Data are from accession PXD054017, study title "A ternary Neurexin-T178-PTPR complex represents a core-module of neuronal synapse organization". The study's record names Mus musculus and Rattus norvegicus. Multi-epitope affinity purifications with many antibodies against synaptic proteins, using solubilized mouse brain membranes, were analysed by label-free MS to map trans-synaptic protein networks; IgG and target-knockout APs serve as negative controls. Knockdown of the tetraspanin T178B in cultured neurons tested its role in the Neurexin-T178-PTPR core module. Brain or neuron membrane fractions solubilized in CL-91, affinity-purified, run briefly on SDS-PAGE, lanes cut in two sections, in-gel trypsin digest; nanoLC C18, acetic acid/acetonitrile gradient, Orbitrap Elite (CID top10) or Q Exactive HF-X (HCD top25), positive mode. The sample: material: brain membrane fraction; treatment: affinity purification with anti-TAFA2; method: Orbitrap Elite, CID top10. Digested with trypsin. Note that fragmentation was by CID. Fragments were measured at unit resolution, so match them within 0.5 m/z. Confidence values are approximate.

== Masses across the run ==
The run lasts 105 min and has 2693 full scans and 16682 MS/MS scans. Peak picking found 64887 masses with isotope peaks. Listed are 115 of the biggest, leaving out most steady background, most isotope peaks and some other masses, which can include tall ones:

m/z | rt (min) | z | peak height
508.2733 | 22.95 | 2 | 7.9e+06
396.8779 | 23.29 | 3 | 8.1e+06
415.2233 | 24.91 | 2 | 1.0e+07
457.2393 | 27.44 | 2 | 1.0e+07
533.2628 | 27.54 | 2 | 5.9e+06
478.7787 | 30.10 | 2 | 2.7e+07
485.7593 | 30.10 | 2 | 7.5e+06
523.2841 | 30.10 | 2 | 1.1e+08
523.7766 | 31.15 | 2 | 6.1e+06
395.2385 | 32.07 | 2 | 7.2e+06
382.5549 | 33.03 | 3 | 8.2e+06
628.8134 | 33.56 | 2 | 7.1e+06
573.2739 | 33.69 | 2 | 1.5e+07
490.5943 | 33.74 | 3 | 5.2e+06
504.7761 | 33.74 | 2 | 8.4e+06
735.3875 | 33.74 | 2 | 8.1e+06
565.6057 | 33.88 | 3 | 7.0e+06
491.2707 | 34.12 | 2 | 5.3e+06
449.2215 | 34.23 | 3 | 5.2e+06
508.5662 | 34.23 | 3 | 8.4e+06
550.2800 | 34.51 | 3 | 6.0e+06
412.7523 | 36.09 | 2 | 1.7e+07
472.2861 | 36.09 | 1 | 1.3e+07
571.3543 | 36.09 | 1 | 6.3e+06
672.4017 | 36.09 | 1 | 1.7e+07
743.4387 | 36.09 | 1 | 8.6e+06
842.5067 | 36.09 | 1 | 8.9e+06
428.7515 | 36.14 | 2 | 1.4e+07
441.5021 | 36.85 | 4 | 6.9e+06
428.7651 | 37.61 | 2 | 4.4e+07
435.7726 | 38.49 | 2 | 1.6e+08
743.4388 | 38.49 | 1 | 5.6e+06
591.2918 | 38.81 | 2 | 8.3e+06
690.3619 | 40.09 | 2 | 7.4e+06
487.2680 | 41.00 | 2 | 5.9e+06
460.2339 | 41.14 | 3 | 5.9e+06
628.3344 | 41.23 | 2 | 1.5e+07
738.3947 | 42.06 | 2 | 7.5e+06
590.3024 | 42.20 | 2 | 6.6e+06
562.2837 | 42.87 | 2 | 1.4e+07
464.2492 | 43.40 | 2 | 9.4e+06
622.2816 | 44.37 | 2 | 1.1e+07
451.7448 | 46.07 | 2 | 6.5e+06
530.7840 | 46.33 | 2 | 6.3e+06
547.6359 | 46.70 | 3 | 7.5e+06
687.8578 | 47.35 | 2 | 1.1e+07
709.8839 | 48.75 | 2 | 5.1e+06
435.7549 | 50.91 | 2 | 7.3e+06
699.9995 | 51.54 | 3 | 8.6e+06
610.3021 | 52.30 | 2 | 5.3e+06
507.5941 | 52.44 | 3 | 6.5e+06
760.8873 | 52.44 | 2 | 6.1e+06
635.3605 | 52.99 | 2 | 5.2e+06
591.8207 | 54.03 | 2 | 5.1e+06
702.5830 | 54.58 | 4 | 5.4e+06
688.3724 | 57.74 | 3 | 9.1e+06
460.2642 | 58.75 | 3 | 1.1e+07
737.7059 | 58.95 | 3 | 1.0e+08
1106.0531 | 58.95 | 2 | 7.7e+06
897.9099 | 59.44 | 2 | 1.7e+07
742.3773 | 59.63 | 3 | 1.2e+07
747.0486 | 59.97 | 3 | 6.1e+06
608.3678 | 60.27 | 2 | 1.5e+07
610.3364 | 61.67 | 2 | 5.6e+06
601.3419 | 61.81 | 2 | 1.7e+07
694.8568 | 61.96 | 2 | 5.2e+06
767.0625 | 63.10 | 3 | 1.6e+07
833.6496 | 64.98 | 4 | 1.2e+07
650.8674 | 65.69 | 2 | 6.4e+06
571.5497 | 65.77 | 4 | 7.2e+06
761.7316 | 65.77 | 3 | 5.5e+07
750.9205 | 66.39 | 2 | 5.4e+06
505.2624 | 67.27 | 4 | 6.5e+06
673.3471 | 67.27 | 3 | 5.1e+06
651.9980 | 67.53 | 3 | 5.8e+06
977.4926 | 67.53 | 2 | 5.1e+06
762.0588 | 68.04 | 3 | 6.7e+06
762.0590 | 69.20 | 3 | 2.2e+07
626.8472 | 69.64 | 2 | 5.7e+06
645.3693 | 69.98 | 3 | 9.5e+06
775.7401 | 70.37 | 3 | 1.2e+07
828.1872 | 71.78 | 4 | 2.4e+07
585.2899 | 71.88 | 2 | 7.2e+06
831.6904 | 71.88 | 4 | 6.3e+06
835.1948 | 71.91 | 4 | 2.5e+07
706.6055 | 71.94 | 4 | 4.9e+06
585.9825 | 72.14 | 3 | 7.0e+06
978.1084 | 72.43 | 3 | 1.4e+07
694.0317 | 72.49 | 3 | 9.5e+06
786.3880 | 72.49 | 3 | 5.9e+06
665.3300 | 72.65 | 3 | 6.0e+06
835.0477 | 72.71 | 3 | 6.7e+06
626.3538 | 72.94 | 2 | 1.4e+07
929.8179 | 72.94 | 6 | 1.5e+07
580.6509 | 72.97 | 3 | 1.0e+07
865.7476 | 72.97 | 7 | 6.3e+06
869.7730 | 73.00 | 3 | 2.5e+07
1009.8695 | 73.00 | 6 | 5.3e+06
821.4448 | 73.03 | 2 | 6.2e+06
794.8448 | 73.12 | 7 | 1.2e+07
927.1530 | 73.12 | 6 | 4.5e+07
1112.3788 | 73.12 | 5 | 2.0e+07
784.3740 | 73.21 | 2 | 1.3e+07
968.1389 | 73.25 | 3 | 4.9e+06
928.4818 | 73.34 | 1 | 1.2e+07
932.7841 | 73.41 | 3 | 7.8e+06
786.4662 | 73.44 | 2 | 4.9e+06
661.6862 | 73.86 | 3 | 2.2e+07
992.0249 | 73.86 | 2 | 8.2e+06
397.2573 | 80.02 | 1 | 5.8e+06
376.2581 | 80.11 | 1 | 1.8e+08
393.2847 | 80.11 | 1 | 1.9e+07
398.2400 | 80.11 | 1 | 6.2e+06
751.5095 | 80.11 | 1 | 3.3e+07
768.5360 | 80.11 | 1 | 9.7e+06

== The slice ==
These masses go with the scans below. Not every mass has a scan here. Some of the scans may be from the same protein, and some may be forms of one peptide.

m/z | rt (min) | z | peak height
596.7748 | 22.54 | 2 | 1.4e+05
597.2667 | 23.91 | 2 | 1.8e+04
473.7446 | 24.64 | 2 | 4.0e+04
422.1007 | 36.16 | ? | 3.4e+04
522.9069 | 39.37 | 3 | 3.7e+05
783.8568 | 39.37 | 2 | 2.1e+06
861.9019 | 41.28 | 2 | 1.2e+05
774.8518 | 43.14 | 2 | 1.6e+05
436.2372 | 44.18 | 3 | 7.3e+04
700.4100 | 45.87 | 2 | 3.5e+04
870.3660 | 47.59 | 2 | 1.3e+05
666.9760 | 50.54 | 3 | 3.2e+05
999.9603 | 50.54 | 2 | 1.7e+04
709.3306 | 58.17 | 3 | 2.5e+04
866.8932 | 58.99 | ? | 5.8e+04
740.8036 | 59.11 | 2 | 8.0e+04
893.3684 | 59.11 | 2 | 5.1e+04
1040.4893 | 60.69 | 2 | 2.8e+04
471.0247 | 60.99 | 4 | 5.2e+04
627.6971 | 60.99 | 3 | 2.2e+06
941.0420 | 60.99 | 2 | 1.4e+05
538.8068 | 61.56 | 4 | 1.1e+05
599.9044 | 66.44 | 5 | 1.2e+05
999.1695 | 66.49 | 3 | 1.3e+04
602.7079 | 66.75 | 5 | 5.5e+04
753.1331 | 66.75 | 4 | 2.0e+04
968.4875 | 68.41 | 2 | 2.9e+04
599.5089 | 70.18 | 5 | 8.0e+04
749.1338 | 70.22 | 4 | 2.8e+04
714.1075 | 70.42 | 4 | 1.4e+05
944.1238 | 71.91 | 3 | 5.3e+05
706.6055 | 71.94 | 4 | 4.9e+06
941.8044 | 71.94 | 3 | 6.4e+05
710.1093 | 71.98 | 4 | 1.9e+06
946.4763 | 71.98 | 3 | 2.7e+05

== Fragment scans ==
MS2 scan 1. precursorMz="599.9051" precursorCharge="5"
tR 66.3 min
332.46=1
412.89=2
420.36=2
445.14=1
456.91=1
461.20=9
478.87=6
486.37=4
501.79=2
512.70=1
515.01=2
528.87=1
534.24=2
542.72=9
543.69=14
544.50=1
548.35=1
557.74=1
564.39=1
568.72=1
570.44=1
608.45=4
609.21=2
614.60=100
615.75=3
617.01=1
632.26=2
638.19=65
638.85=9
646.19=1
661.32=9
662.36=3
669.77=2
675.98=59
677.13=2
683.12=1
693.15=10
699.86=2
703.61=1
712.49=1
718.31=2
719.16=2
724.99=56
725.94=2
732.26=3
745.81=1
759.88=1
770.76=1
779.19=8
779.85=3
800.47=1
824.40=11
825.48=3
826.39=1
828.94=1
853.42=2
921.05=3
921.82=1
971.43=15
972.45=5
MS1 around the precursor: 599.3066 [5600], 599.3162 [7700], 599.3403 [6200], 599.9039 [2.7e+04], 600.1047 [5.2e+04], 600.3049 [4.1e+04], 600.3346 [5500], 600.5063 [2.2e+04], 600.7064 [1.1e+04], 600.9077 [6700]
Call: VQC[Carbamidomethyl]C[Carbamidomethyl]LYFIAPSGHGLKPLDIEFM[Oxidation]KR
Posterior probability: 0.99
Fragment ions: 614.60 y16+++; 638.19 y17+++; 675.98 y18+++; 724.99 y19+++; 971.43 b7; 824.40 b6; 542.72 b8++; 661.32 b5; 779.19 y20+++; 972.45 b7 13C; 825.48 b6 13C; 732.26 y12++; 662.36 b5 13C; 921.05 y16++; 420.36 y6++

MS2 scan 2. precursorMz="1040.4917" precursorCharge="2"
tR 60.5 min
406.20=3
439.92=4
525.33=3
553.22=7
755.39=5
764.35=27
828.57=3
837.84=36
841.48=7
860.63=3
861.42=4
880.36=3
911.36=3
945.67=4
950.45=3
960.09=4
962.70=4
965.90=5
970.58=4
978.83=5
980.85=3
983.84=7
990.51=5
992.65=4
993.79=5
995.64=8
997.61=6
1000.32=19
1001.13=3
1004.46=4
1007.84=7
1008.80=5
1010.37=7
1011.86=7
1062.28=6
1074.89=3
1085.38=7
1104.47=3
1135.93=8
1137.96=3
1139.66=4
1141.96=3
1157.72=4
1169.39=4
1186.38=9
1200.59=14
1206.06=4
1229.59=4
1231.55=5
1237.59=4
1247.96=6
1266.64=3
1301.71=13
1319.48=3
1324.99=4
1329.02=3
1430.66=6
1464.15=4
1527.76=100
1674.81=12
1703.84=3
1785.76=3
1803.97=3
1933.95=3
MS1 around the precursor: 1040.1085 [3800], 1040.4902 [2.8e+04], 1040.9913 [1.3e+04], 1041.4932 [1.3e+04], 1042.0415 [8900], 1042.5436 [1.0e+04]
Call: IYEFPETDDEEE[Dehydrated]NKLVK
Posterior probability: 0.35
Next best: IYEFPETDDEE[Dehydrated]ENKLVK (0.35); IYEFPETDDE[Dehydrated]EENKLVK (0.10); IYEFPETDD[Dehydrated]EEENKLVK (0.05)
Same sequence; the site is what is uncertain.
Fragment ions (first sequence): 1527.76 y13; 837.84 y14++; 764.35 y13++; 1200.59 y10; 1301.71 y11; 1674.81 y14; 553.22 b4; 841.48 y7; 1430.66 y12; 970.58 y8; 406.20 b3; 1803.97 y15; 525.33 a4; 1785.76 y15-H2O; 1933.95 b16; 1703.84 b14-H2O; 880.36 b7

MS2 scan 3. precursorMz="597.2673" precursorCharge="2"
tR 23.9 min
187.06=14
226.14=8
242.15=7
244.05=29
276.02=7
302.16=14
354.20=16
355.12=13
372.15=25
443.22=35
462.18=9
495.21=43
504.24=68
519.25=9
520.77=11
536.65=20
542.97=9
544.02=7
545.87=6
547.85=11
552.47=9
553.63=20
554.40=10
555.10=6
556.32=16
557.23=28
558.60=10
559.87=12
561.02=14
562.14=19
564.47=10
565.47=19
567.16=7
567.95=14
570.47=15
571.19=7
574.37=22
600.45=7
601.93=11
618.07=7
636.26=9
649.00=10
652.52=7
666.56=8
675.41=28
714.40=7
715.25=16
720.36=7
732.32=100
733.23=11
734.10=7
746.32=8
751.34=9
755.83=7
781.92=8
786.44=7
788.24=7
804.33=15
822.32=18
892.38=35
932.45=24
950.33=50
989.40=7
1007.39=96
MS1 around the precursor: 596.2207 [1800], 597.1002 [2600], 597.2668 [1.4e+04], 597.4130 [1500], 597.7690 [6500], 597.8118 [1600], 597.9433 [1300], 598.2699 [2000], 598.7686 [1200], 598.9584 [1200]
Call: SVN[Deamidated]C[Carbamidomethyl]GTMAQPK
Posterior probability: 0.99
Fragment ions: 732.32 y7; 1007.39 y9; 504.24 y9++; 950.33 b9; 495.21 y9-H2O++; 443.22 y4; 892.38 y8; 244.05 y2; 675.41 y6; 557.23 y5-NH3; 372.15 y3; 574.37 y5; 553.63 y10++; 822.32 b8; 354.20 y3-H2O; 804.33 b8-H2O; 187.06 b2; 302.16 b3; 462.18 b4; 519.25 b5; 751.34 b7; 226.14 y2-H2O; 714.40 y7-H2O; 989.40 y9-H2O

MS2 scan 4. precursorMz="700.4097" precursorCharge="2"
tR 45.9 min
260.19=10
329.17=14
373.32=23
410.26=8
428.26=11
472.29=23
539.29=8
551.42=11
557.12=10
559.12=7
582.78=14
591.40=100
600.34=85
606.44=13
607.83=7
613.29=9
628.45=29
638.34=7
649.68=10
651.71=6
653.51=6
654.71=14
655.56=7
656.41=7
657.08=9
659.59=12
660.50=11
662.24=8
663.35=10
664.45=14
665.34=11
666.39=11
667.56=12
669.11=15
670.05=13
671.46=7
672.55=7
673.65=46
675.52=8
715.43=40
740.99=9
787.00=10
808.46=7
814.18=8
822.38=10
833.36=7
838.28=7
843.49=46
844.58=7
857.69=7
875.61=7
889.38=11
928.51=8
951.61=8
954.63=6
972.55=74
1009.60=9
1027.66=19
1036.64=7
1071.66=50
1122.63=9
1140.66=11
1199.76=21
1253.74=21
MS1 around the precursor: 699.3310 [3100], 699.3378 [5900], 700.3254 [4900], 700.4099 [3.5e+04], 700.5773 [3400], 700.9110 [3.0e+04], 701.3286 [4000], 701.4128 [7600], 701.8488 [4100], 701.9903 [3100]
Call: TVQVEQSK[Formyl]VLIK
Posterior probability: 0.90
Fragment ions: 591.40 y10-H2O++; 600.34 y10++; 972.55 y8; 1071.66 y9; 843.49 y7; 715.43 y6; 628.45 y5; 472.29 y4; 373.32 y3; 1199.76 y10; 1253.74 b11; 1027.66 b9; 329.17 b3; 1140.66 b10; 428.26 b4; 260.19 y2; 1122.63 b10-H2O; 1009.60 b9-H2O; 928.51 b8; 410.26 b4-H2O; 539.29 b5-H2O; 844.58 y7 13C; 954.63 y8-H2O

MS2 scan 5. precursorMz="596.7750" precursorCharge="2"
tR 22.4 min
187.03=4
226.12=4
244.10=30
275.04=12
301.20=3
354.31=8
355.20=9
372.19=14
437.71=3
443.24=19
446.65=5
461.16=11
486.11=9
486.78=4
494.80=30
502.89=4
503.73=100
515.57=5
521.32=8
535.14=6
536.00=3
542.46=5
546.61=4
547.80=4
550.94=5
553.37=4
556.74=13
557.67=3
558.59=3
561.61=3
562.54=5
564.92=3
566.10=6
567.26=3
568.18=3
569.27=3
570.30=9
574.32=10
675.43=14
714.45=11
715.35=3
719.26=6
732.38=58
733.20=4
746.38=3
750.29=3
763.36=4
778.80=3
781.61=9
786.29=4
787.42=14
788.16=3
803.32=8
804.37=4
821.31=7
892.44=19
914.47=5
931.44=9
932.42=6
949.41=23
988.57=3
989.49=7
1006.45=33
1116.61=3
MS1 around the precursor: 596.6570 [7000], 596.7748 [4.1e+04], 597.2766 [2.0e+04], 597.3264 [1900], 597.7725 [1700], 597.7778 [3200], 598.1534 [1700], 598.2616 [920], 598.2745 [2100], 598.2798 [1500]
Compared with scan 3, this peptide measures about 0.98 Da lighter. Recurring here: that scan's y2, y3, y4, y5, y6, y7, y8 and y10++.
Call: SVNC[Carbamidomethyl]GTMAQPK
Posterior probability: 0.99
Fragment ions: 503.73 y9++; 732.38 y7; 1006.45 y9; 244.10 y2; 494.80 y9-H2O++; 949.41 b9; 892.44 y8; 443.24 y4; 675.43 y6; 372.19 y3; 461.16 b4; 714.45 y7-H2O; 574.32 y5; 931.44 b9-H2O; 355.20 y3-NH3; 354.31 y3-H2O; 803.32 b8-H2O; 989.49 y9-NH3; 821.31 b8; 187.03 b2; 226.12 y2-H2O; 553.37 y10++; 750.29 b7; 301.20 b3

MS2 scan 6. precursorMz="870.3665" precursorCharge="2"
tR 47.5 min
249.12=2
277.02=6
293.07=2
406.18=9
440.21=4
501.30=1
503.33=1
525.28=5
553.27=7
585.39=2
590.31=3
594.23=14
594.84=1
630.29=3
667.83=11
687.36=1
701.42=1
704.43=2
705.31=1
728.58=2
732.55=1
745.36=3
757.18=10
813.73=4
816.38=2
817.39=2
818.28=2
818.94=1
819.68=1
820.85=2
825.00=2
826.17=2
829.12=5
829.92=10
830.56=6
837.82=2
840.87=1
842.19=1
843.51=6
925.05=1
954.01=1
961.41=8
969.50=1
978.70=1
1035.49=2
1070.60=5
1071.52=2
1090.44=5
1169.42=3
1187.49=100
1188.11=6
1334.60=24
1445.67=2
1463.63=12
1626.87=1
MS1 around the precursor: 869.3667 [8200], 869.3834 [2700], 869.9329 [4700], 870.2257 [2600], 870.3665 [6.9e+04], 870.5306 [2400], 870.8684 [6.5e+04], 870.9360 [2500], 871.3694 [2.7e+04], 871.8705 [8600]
Call: IYEFPETDDEEE[Dehydrated]NK
Posterior probability: 0.35
Next best: IYEFPETDDEE[Dehydrated]ENK (0.35); IYEFPETDDE[Dehydrated]EENK (0.10)
Same sequence; the site is what is uncertain.
Fragment ions (first sequence): 1187.49 y10; 1334.60 y11; 594.23 y10++; 1463.63 y12; 667.83 y11++; 406.18 b3; 961.41 y8; 553.27 b4; 525.28 a4; 1090.44 y9; 813.73 y13++; 745.36 y6; 630.29 y5; 1169.42 y10-H2O

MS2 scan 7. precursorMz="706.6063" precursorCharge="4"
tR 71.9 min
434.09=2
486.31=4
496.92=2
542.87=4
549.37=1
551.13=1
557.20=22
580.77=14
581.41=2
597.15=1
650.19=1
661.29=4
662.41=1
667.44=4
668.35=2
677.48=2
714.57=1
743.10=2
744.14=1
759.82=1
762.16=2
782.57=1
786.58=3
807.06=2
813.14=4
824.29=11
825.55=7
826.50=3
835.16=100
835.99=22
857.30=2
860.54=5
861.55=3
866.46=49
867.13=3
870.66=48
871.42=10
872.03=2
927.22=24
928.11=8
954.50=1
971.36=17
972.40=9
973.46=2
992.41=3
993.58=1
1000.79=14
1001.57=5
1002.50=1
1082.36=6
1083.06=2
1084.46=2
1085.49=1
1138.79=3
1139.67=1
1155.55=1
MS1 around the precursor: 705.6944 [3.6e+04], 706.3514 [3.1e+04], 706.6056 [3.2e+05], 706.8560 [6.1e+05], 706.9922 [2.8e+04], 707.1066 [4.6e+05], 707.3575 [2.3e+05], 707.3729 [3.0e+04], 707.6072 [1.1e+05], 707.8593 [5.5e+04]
Against scan 1, this peptide measures about 172.09 Da lighter. The peaks in common include that scan's b5, b6 and b7. Moved by the same mass, divided by the ion's charge: that scan's y16++ to 835.16 (y15++ here), y16+++ to 557.20 (y15+++ here), y17+++ to 580.77 (y16+++ here).
Call: VQC[Carbamidomethyl]C[Carbamidomethyl]LYFIAPSGHGLKPLDIEFMK
Posterior probability: 0.99
Fragment ions: 835.16 y15++; 866.46 y22+++; 870.66 y16++; 927.22 y17++; 557.20 y15+++; 971.36 b7; 1000.79 y18++; 580.77 y16+++; 824.29 b6; 972.40 b7 13C; 1082.36 y19++; 661.29 b5; 992.41 y8; 786.58 y14++; 1138.79 y20++; 743.10 y13++; 993.58 y8 13C; 662.41 b5 13C

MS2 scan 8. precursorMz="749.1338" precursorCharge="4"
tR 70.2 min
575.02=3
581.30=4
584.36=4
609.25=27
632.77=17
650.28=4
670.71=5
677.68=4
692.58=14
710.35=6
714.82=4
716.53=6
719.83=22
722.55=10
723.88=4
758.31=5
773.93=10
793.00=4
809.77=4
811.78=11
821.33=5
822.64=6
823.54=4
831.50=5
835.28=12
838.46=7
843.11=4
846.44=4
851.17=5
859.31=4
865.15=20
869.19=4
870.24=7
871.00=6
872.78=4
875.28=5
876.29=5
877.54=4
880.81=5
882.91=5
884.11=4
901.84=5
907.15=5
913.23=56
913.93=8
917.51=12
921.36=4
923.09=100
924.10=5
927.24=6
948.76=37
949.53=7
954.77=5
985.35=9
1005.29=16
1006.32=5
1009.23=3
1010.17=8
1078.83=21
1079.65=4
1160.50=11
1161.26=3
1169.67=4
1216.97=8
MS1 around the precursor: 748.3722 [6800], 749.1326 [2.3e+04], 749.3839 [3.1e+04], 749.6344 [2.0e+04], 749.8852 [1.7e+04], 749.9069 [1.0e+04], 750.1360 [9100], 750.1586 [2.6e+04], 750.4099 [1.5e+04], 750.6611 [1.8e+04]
Call: VQC[Propionamide]C[Carbamidomethyl]LYFIAPSGHGLKPLDIEFMKR
Posterior probability: 0.70
Fragment ions: 923.09 y23+++; 913.23 y16++; 948.76 y17++; 609.25 y16+++; 719.83 y19+++; 1078.83 y19++; 632.77 y17+++; 1005.29 y18++; 1160.50 y20++; 773.93 y20+++; 985.35 b7; 1216.97 y21++; 838.46 b6; 710.35 y5; 581.30 y4; 1169.67 b9

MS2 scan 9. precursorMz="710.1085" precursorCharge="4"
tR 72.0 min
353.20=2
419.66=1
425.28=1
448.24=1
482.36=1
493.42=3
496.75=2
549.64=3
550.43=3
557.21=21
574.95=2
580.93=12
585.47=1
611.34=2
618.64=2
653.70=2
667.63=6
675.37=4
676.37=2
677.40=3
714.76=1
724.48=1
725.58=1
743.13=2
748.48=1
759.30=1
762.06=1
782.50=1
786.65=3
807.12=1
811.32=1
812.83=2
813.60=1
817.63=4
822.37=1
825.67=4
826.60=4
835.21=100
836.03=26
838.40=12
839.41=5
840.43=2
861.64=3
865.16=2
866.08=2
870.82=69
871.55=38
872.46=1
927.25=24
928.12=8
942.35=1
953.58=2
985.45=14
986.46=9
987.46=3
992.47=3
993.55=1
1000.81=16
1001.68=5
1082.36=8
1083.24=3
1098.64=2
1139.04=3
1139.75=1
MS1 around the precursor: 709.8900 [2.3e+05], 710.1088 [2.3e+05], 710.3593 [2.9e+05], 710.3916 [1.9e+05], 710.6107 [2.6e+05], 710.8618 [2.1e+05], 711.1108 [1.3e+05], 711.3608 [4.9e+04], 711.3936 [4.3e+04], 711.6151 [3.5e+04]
Against scan 7, the neutral mass is about 14.01 Da heavier. Recurring here: that scan's y13++, y14++, y15++, y15+++, y16+++, y17++, y18++ and y19++. Shifted by that mass: that scan's b5 to 675.37, b6 to 838.40, b7 to 985.45.
Call: VQC[Carbamidomethyl]C[Propionamide]LYFIAPSGHGLKPLDIEFMK
Posterior probability: 0.85
Fragment ions: 835.21 y15++; 870.82 y16++ or y22+++; 927.25 y17++; 557.21 y15+++; 1000.81 y18++; 985.45 b7; 838.40 b6; 580.93 y16+++; 986.46 b7 13C; 1082.36 y19++; 839.41 b6 13C; 675.37 b5; 992.47 y8; 861.64 y16-H2O++; 786.65 y14++; 743.13 y13++; 1098.64 b8; 676.37 b5 13C; 993.55 y8 13C

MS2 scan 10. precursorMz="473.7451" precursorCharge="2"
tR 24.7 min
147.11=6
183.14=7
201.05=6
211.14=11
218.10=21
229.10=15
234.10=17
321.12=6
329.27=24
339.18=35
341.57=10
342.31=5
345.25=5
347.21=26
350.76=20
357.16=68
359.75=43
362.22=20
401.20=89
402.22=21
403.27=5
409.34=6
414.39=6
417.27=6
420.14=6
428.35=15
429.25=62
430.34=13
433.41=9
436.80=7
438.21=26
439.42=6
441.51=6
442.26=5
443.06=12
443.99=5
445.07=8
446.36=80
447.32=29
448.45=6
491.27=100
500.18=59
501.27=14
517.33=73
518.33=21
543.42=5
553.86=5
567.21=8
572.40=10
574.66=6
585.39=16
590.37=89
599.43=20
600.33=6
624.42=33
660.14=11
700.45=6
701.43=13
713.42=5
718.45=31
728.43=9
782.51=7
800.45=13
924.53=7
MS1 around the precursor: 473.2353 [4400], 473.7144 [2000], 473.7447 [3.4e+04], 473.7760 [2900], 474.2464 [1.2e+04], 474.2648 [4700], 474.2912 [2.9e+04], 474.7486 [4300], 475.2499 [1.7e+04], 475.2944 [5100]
Call: [Formyl]-TVQVEQSK
Posterior probability: 0.45
Next best: T[Formyl]VQVEQSK (0.40)
Same sequence; the site is what is uncertain.
Fragment ions (first sequence): 491.27 y4; 590.37 y5; 357.16 b3; 359.75 y6++; 339.18 b3-H2O; 718.45 y6; 438.21 b4-H2O; 329.27 a3; 362.22 y3; 234.10 y2; 585.39 b5; 229.10 b2; 701.43 y6-NH3; 800.45 b7 or y7-NH3; 211.14 b2-H2O; 572.40 y5-H2O; 567.21 b5-H2O; 782.51 b7-H2O; 700.45 y6-H2O; 147.11 y1; 201.05 a2; 409.34 y7++; 345.25 y3-NH3; 713.42 b6

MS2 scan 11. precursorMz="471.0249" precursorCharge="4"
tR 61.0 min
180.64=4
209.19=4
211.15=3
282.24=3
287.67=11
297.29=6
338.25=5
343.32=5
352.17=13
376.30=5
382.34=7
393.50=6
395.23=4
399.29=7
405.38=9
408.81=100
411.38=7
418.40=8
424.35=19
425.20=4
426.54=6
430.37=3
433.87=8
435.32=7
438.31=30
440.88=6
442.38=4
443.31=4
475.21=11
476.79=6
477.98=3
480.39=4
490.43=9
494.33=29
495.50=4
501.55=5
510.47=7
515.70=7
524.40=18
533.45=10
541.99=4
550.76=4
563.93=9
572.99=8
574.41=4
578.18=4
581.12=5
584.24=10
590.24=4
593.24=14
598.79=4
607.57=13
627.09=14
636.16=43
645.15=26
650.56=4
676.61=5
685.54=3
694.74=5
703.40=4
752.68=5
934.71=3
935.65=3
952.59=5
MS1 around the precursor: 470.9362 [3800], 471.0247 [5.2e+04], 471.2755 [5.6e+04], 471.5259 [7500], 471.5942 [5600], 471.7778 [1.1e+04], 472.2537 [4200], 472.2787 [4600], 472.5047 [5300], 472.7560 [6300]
Call: LPLAVVGSNTIIEVN[Deamidated]GKR
Posterior probability: 0.98
Fragment ions: 408.81 y7++; 636.16 y12-H2O++ or y12-NH3++; 494.33 b5; 645.15 y12++; 524.40 b11-H2O++; 593.24 b6; 607.57 y11-H2O++; 352.17 y6++; 475.21 y4; 287.67 y5++; 533.45 b11++; 563.93 y10-H2O++; 572.99 y10++; 952.59 b10; 574.41 y5; 703.40 y6; 395.23 b4; 495.50 b5 13C; 211.15 b2

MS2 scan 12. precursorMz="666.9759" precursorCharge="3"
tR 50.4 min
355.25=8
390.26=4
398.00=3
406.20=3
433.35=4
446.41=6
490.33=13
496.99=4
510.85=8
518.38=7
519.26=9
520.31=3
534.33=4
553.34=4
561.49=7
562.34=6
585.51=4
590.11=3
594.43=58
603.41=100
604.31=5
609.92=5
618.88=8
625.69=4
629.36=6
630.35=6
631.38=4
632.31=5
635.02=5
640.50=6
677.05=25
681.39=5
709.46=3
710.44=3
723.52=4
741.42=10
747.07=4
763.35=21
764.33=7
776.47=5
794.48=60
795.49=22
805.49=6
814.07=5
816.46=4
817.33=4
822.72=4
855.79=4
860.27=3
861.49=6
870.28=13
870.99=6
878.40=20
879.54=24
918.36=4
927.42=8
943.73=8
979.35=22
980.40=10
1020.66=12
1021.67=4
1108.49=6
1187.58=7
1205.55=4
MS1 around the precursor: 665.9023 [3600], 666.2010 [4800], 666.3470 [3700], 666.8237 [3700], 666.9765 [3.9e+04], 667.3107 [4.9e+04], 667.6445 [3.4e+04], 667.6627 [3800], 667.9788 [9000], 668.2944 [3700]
Call: IKIYEFPETDDEEENK
Posterior probability: 0.99
Fragment ions: 603.41 y10++; 794.48 b6; 594.43 y10-H2O++; 677.05 y11++; 879.54 y14++; 979.35 y8; 795.49 b6 13C; 763.35 y6; 878.40 y7; 870.28 b14++ or y14-H2O++; 490.33 y8++ or a4; 1020.66 b8; 980.40 y8 13C; 519.26 y4; 618.88 b10++; 355.25 b3; 510.85 b8++; 764.33 y6 13C; 561.49 b9++; 518.38 b4; 1108.49 y9; 805.49 b13++; 776.47 b6-H2O; 1205.55 y10; 1021.67 b8 13C; 390.26 y3; 520.31 y4 13C

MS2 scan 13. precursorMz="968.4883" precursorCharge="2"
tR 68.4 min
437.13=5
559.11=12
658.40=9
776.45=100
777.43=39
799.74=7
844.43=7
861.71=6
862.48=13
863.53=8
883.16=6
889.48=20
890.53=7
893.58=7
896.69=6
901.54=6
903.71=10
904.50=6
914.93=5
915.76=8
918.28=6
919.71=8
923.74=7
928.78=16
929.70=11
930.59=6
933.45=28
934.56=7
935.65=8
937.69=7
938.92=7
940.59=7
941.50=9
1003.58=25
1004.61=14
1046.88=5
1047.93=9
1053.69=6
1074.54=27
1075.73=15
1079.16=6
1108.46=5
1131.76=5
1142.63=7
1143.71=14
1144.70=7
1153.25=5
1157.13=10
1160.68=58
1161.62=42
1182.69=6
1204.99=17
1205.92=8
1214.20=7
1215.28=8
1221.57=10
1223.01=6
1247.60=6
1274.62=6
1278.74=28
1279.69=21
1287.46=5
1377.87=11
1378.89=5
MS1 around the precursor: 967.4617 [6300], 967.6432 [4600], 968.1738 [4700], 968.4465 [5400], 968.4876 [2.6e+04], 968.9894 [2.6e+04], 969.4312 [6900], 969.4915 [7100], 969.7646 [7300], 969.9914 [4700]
Call: NLE[Dehydrated]GYVGFANLPNQVYR
Posterior probability: 0.80
Fragment ions: 776.45 y6; 1160.68 b11; 1161.62 b11 13C; 777.43 y6 13C; 1278.74 y11; 933.45 b9; 1074.54 y9; 1003.58 y8; 1279.69 y11 13C; 889.48 y7; 1075.73 y9 13C; 1004.61 y8 13C; 1143.71 b11-NH3; 862.48 b8; 559.11 b5; 1377.87 y12; 1221.57 y10; 658.40 b6; 863.53 b8 13C; 934.56 b9 13C; 890.53 y7 13C; 844.43 b8-H2O; 1142.63 b11-H2O; 1144.70 b11-NH3 13C; 437.13 y3; 1378.89 y12 13C

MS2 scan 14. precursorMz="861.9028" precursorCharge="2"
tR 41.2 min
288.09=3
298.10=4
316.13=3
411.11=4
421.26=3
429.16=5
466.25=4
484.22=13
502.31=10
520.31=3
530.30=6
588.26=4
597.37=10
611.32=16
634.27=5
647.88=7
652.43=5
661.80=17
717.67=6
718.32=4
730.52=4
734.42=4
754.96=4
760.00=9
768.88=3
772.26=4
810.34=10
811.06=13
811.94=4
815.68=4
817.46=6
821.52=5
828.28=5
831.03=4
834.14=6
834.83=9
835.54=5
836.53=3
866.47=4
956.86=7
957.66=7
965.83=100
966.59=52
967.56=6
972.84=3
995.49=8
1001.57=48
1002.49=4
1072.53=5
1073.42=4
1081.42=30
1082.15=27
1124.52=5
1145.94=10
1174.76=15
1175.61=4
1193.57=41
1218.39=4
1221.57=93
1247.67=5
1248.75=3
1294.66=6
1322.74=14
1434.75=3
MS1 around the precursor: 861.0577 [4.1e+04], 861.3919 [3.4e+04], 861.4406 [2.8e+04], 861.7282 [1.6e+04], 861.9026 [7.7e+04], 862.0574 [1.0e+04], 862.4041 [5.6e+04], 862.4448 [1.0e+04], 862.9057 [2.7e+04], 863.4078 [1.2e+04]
Call: ADTLTPEEC[Carbamidomethyl]QQFK[Formyl]K
Posterior probability: 0.45
Next best: ADTLTPEEC[Carbamidomethyl]QQFKK[Formyl] (0.35); [Formyl]-ADTLTPEEC[Carbamidomethyl]QQFKK (0.05)
Same sequence; the site is what is uncertain.
Fragment ions (first sequence): 1221.57 y9; 661.80 y10++; 611.32 y9++; 1322.74 y10; 484.22 b5-H2O; 502.31 b5; 760.00 y12-H2O++; 995.49 y7; 1124.52 y8; 866.47 y6; 288.09 b3; 768.88 y12++

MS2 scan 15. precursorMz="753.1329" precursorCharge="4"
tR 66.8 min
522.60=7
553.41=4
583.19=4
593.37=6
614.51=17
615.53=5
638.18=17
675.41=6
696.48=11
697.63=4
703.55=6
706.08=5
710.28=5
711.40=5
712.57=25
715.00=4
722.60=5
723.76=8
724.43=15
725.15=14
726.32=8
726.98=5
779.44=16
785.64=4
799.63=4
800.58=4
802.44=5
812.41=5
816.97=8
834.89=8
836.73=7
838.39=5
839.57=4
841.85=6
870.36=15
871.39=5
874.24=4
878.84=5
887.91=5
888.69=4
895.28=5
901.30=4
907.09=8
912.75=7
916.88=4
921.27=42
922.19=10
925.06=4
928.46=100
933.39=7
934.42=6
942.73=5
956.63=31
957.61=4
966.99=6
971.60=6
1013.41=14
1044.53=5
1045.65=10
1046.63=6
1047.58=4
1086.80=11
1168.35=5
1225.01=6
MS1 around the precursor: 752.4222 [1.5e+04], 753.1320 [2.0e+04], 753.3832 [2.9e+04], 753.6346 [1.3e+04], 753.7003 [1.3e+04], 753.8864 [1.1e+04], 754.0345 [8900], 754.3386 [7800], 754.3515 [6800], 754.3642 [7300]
Against scan 1, this peptide measures about 14.01 Da heavier. Recurring here: scan 1's y16++, y16+++, y17+++ and y20+++. Shifted by that mass: scan 1's b5 to 675.41, b6 to 838.39.
Call: VQC[Propionamide]C[Carbamidomethyl]LYFIAPSGHGLKPLDIEFM[Oxidation]KR
Posterior probability: 0.85
Fragment ions: 928.46 y23+++; 921.27 y16++; 956.63 y17++; 638.18 y17+++; 614.51 y16+++; 779.44 y20+++; 870.36 y22+++; 724.43 b19+++; 1013.41 y18++; 1086.80 y19++; 816.97 y21+++; 675.41 b5; 838.39 b6; 800.58 y13++

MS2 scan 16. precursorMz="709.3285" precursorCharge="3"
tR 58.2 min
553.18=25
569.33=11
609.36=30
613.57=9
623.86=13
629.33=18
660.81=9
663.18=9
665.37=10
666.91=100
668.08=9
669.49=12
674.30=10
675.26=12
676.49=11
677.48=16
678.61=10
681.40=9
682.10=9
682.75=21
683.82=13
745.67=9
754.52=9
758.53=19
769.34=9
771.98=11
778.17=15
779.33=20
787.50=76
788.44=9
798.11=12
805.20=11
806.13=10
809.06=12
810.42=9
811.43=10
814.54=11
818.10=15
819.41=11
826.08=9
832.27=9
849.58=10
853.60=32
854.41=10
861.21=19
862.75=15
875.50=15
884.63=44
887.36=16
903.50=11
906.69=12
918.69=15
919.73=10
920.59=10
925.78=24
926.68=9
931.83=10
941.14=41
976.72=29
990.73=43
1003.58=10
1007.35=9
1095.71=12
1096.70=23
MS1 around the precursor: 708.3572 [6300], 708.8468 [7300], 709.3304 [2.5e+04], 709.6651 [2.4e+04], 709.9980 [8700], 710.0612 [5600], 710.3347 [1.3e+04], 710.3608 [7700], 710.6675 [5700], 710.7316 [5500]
Call: IYEFPETDDEEENK[Formyl]LVK
Posterior probability: 0.85
Fragment ions: 787.50 y13++; 884.63 b14++; 990.73 b16++; 941.14 b15++; 553.18 b4; 779.33 b6; 629.33 y5; 887.36 y7; 623.86 y10++; 674.30 y11++

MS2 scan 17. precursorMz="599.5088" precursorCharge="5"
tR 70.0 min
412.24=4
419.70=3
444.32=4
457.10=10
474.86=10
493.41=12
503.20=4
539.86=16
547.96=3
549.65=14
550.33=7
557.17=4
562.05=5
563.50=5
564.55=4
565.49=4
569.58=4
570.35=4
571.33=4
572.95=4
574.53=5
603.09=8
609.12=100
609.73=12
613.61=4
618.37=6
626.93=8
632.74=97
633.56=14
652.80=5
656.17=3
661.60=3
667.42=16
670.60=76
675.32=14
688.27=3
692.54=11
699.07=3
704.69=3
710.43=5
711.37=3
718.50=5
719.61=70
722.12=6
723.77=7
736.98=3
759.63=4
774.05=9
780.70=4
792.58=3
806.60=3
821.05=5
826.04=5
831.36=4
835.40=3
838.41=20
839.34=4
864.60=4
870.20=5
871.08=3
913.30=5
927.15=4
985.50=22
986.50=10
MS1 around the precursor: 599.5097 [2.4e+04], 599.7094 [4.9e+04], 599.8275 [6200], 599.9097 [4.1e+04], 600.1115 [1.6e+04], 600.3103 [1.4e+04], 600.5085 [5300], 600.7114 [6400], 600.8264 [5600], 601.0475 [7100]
Relative to scan 15, the neutral mass is about 15.99 Da lighter. The peaks in common include that scan's b5 and b6. Shifted by that mass, divided by the ion's charge: that scan's y16+++ to 609.12, y17+++ to 632.74, y20+++ to 774.05.
Call: VQC[Propionamide]C[Carbamidomethyl]LYFIAPSGHGLKPLDIEFMKR
Posterior probability: 0.70
Fragment ions: 609.12 y16+++; 632.74 y17+++; 670.60 y18+++; 719.61 y19+++; 985.50 b7; 838.41 b6; 675.32 b5; 493.41 b7++; 692.54 y5-H2O; 986.50 b7 13C; 774.05 y20+++; 710.43 y5; 839.34 b6 13C

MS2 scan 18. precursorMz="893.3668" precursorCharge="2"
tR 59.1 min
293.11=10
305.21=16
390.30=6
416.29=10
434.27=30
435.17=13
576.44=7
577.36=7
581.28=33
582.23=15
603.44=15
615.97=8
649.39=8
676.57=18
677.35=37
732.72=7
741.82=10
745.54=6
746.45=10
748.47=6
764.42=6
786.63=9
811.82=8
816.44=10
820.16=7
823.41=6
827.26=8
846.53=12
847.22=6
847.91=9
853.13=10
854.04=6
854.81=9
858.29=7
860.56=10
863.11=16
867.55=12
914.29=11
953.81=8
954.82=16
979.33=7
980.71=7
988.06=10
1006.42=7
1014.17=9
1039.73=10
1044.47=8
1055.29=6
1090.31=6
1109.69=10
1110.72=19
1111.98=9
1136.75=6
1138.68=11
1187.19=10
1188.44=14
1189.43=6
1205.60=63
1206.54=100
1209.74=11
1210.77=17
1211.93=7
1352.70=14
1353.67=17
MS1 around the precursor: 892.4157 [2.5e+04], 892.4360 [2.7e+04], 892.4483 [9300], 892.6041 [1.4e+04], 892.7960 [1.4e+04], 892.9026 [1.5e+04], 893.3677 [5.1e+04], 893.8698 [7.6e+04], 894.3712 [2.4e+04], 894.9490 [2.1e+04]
Call: [Formyl]-IYEFPETDDEEENK
Posterior probability: 0.40
Fragment ions: 1205.60 y10; 581.28 b4; 434.27 b3; 305.21 b2; 582.23 b4 13C; 603.44 y10++; 1188.44 y10-NH3; 1352.70 y11; 1138.68 b9; 746.45 y6-NH3; 416.29 b3-H2O; 979.33 y8; 1189.43 y10-NH3 13C; 390.30 y3; 745.54 y6-H2O

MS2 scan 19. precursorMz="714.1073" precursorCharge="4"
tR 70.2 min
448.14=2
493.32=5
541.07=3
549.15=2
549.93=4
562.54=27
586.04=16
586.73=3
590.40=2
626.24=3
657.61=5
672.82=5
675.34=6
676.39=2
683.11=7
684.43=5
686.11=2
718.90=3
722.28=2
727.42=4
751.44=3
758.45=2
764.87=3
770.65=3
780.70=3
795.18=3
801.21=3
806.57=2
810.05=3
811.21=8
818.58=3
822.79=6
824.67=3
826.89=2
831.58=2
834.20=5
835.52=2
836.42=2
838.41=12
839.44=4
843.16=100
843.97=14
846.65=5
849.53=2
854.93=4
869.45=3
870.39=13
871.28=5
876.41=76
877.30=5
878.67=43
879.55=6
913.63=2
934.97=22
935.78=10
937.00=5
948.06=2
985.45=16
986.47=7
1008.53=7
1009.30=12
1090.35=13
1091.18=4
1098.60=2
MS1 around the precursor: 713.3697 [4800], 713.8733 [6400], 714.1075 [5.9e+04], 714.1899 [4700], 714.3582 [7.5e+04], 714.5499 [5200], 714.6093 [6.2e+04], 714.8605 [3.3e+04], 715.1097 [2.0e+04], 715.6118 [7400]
Against scan 9, this peptide measures about 16.00 Da heavier. Recurring here: scan 9's b5, b6, b7 and b8. Moved by the same mass, divided by the ion's charge: scan 9's y15++ to 843.16, y15+++ to 562.54, y16+++ to 586.04, y17++ to 934.97, y19++ to 1090.35.
Call: VQC[Carbamidomethyl]C[Propionamide]LYFIAPSGHGLKPLDIEFM[Oxidation]K
Posterior probability: 0.70
Fragment ions: 843.16 y15++; 876.41 y22+++; 878.67 y16++; 562.54 y15+++; 934.97 y17++; 985.45 b7; 586.04 y16+++; 1090.35 y19++; 838.41 b6; 986.47 b7 13C; 675.34 b5; 839.44 b6 13C; 676.39 b5 13C; 1098.60 b8

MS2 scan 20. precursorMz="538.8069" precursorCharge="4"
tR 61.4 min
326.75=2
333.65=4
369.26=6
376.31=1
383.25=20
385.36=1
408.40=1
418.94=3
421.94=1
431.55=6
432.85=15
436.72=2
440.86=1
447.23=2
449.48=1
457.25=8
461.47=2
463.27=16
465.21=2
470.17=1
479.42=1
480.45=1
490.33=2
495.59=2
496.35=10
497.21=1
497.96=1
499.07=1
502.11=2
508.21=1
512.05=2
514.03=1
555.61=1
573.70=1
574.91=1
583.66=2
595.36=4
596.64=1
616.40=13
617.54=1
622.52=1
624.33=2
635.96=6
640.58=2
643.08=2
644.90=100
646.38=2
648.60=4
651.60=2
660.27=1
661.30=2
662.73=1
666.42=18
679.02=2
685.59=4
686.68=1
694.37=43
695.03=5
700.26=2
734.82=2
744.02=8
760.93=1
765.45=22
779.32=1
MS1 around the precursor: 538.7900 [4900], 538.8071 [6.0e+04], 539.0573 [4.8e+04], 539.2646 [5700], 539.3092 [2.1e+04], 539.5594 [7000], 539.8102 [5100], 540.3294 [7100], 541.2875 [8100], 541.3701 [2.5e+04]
Against scan 11, the neutral mass is about 271.13 Da heavier. Recurring here: that scan's y12++. Shifted by that mass: that scan's b4 to 666.42 (b6 here), b5 to 765.45 (b7 here).
Call: DRLPLAVVGSNTIIEVN[Deamidated]GKR
Posterior probability: 0.70
Next best: DRLPLAVVGSN[Deamidated]TIIEVNGKR (0.15)
Same sequence; the site is what is uncertain.
Fragment ions (first sequence): 644.90 y12++; 694.37 y13++; 765.45 b7; 383.25 b7++; 666.42 b6; 463.27 y13+++; 432.85 b8++; 616.40 y11++; 744.02 y14++; 595.36 b5; 461.47 b9++

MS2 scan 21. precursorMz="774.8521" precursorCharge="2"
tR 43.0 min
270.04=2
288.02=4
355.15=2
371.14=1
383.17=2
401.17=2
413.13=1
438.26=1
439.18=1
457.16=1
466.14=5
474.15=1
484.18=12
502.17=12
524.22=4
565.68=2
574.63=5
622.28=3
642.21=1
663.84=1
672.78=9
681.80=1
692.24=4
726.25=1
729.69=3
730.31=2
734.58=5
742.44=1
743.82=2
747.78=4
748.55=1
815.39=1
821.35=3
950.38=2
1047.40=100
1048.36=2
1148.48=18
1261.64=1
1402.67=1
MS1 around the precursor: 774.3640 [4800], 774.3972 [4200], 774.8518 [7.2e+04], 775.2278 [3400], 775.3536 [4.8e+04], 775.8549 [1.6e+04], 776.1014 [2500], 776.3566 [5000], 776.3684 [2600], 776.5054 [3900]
Call: ADTLTPEE[Dehydrated]C[Carbamidomethyl]QQFK
Posterior probability: 0.50
Next best: ADTLTPE[Dehydrated]EC[Carbamidomethyl]QQFK (0.15)
Same sequence; the site is what is uncertain.
Fragment ions (first sequence): 1047.40 y8; 1148.48 y9; 502.17 b5; 484.18 b5-H2O; 672.78 y11-H2O++; 574.63 y9++; 288.02 b3; 692.24 y5-H2O; 524.22 y8++; 622.28 y10-H2O++; 950.38 y7; 730.31 y12-H2O++; 270.04 b3-H2O; 1048.36 y8 13C; 383.17 b4-H2O; 401.17 b4

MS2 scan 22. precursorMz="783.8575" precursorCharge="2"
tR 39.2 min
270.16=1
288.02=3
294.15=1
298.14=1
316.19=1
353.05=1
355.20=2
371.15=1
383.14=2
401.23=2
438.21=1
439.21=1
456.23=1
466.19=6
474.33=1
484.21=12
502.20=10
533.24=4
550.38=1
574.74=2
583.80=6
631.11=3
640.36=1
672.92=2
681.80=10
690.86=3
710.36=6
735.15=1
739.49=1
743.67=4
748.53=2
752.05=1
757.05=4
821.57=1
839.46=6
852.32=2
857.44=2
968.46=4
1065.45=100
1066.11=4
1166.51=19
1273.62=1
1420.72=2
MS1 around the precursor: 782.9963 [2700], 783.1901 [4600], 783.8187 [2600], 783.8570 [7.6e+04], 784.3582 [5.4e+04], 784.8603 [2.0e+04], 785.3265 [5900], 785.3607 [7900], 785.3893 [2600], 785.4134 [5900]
Call: ADTLTPEEC[Carbamidomethyl]QQFK
Posterior probability: 0.99
Fragment ions: 1065.45 y8; 1166.51 y9; 484.21 b5-H2O; 502.20 b5; 681.80 y11-H2O++; 583.80 y9++; 968.46 y7; 288.02 b3; 690.86 y11++; 383.14 b4-H2O; 857.44 b8; 270.16 b3-H2O; 550.38 y4

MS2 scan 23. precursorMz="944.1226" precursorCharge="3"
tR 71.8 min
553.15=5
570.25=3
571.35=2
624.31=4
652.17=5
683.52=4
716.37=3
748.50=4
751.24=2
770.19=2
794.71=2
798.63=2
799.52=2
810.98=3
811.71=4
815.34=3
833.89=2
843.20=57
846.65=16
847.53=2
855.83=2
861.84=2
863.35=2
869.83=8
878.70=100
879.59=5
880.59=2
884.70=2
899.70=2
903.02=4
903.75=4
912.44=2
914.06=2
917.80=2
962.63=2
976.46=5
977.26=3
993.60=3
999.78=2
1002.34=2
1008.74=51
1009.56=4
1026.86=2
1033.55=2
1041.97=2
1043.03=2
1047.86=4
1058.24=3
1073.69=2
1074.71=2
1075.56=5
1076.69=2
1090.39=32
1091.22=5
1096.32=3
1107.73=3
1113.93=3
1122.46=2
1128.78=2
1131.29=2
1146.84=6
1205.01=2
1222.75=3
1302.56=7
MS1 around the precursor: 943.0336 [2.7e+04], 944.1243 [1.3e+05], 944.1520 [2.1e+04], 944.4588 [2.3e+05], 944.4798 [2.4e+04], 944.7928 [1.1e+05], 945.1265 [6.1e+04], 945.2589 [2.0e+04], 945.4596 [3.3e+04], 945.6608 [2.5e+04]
Call: VQC[Carbamidomethyl]C[Trioxidation]LYFIAPSGHGLKPLDIEFM[Oxidation]K
Posterior probability: 0.85
Fragment ions: 878.70 y16++; 843.20 y15++; 1008.74 y8 or y18++; 1090.39 y19++; 846.65 b22+++; 1075.56 b8; 683.52 y5; 570.25 y4; 1074.71 b19++; 798.63 y6; 962.63 b7; 1131.29 b20++; 1076.69 b8 13C; 571.35 y4 13C

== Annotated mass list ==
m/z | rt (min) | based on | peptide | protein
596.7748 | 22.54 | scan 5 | SVNC[Carbamidomethyl]GTMAQPK | Septin7
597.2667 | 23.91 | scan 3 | SVN[Deamidated]C[Carbamidomethyl]GTMAQPK | Septin7
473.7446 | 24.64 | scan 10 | [Formyl]-TVQVEQSK (site uncertain) | Septin7
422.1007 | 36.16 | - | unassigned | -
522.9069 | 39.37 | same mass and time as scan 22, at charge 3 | ADTLTPEEC[Carbamidomethyl]QQFK | Septin7
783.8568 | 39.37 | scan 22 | ADTLTPEEC[Carbamidomethyl]QQFK | Septin7
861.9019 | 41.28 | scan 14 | ADTLTPEEC[Carbamidomethyl]QQFK[Formyl]K (site uncertain) | Septin7
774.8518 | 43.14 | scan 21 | ADTLTPEE[Dehydrated]C[Carbamidomethyl]QQFK (only a guess) | Septin7, if the peptide is right
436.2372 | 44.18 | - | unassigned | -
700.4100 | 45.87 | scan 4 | TVQVEQSK[Formyl]VLIK | Septin7
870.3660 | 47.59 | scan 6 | IYEFPETDDEEE[Dehydrated]NK (site uncertain) | Septin7
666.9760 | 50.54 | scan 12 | IKIYEFPETDDEEENK | Septin7
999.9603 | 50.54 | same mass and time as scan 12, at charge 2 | IKIYEFPETDDEEENK | Septin7
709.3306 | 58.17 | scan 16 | IYEFPETDDEEENK[Formyl]LVK | Septin7
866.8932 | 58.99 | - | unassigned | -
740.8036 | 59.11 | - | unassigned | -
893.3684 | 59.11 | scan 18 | [Formyl]-IYEFPETDDEEENK (only a guess) | Septin7, if the peptide is right
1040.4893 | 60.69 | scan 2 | IYEFPETDDEEE[Dehydrated]NKLVK (site uncertain) | Septin7
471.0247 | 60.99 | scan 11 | LPLAVVGSNTIIEVN[Deamidated]GKR | Septin7
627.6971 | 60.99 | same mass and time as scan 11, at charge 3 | LPLAVVGSNTIIEVN[Deamidated]GKR | Septin7
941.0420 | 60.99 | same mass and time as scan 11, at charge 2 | LPLAVVGSNTIIEVN[Deamidated]GKR | Septin7
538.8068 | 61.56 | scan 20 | DRLPLAVVGSNTIIEVN[Deamidated]GKR (site uncertain) | Septin7
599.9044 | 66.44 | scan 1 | VQC[Carbamidomethyl]C[Carbamidomethyl]LYFIAPSGHGLKPLDIEFM[Oxidation]KR | Septin7
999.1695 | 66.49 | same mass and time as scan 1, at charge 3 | VQC[Carbamidomethyl]C[Carbamidomethyl]LYFIAPSGHGLKPLDIEFM[Oxidation]KR | Septin7
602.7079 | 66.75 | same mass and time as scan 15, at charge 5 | VQC[Propionamide]C[Carbamidomethyl]LYFIAPSGHGLKPLDIEFM[Oxidation]KR | Septin7
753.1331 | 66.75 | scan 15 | VQC[Propionamide]C[Carbamidomethyl]LYFIAPSGHGLKPLDIEFM[Oxidation]KR | Septin7
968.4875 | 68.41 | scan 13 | NLE[Dehydrated]GYVGFANLPNQVYR (uncertain) | Septin7, if the peptide is right
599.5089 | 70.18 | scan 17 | VQC[Propionamide]C[Carbamidomethyl]LYFIAPSGHGLKPLDIEFMKR (uncertain) | Septin7, if the peptide is right
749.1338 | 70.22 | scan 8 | VQC[Propionamide]C[Carbamidomethyl]LYFIAPSGHGLKPLDIEFMKR (uncertain) | Septin7, if the peptide is right
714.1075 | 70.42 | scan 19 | VQC[Carbamidomethyl]C[Propionamide]LYFIAPSGHGLKPLDIEFM[Oxidation]K (uncertain) | Septin7, if the peptide is right
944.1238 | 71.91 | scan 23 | VQC[Carbamidomethyl]C[Trioxidation]LYFIAPSGHGLKPLDIEFM[Oxidation]K | Septin7
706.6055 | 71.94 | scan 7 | VQC[Carbamidomethyl]C[Carbamidomethyl]LYFIAPSGHGLKPLDIEFMK | Septin7
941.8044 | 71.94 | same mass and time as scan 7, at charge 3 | VQC[Carbamidomethyl]C[Carbamidomethyl]LYFIAPSGHGLKPLDIEFMK | Septin7
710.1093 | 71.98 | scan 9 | VQC[Carbamidomethyl]C[Propionamide]LYFIAPSGHGLKPLDIEFMK | Septin7
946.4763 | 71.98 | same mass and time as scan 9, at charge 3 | VQC[Carbamidomethyl]C[Propionamide]LYFIAPSGHGLKPLDIEFMK | Septin7

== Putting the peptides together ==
- Scans 1, 2, 3, 4, 5, 6, 7, 9, 10, 11, 12, 14, 15, 16, 20, 22 and 23: 12 peptides of Septin-7 (Septin7, O55131). These scans cover residues 14-24, 89-100, 157-181, 195-208, 219-237 and 241-260 of its 436 residues. Scans 8, 13, 17, 18, 19 and 21 may belong here too.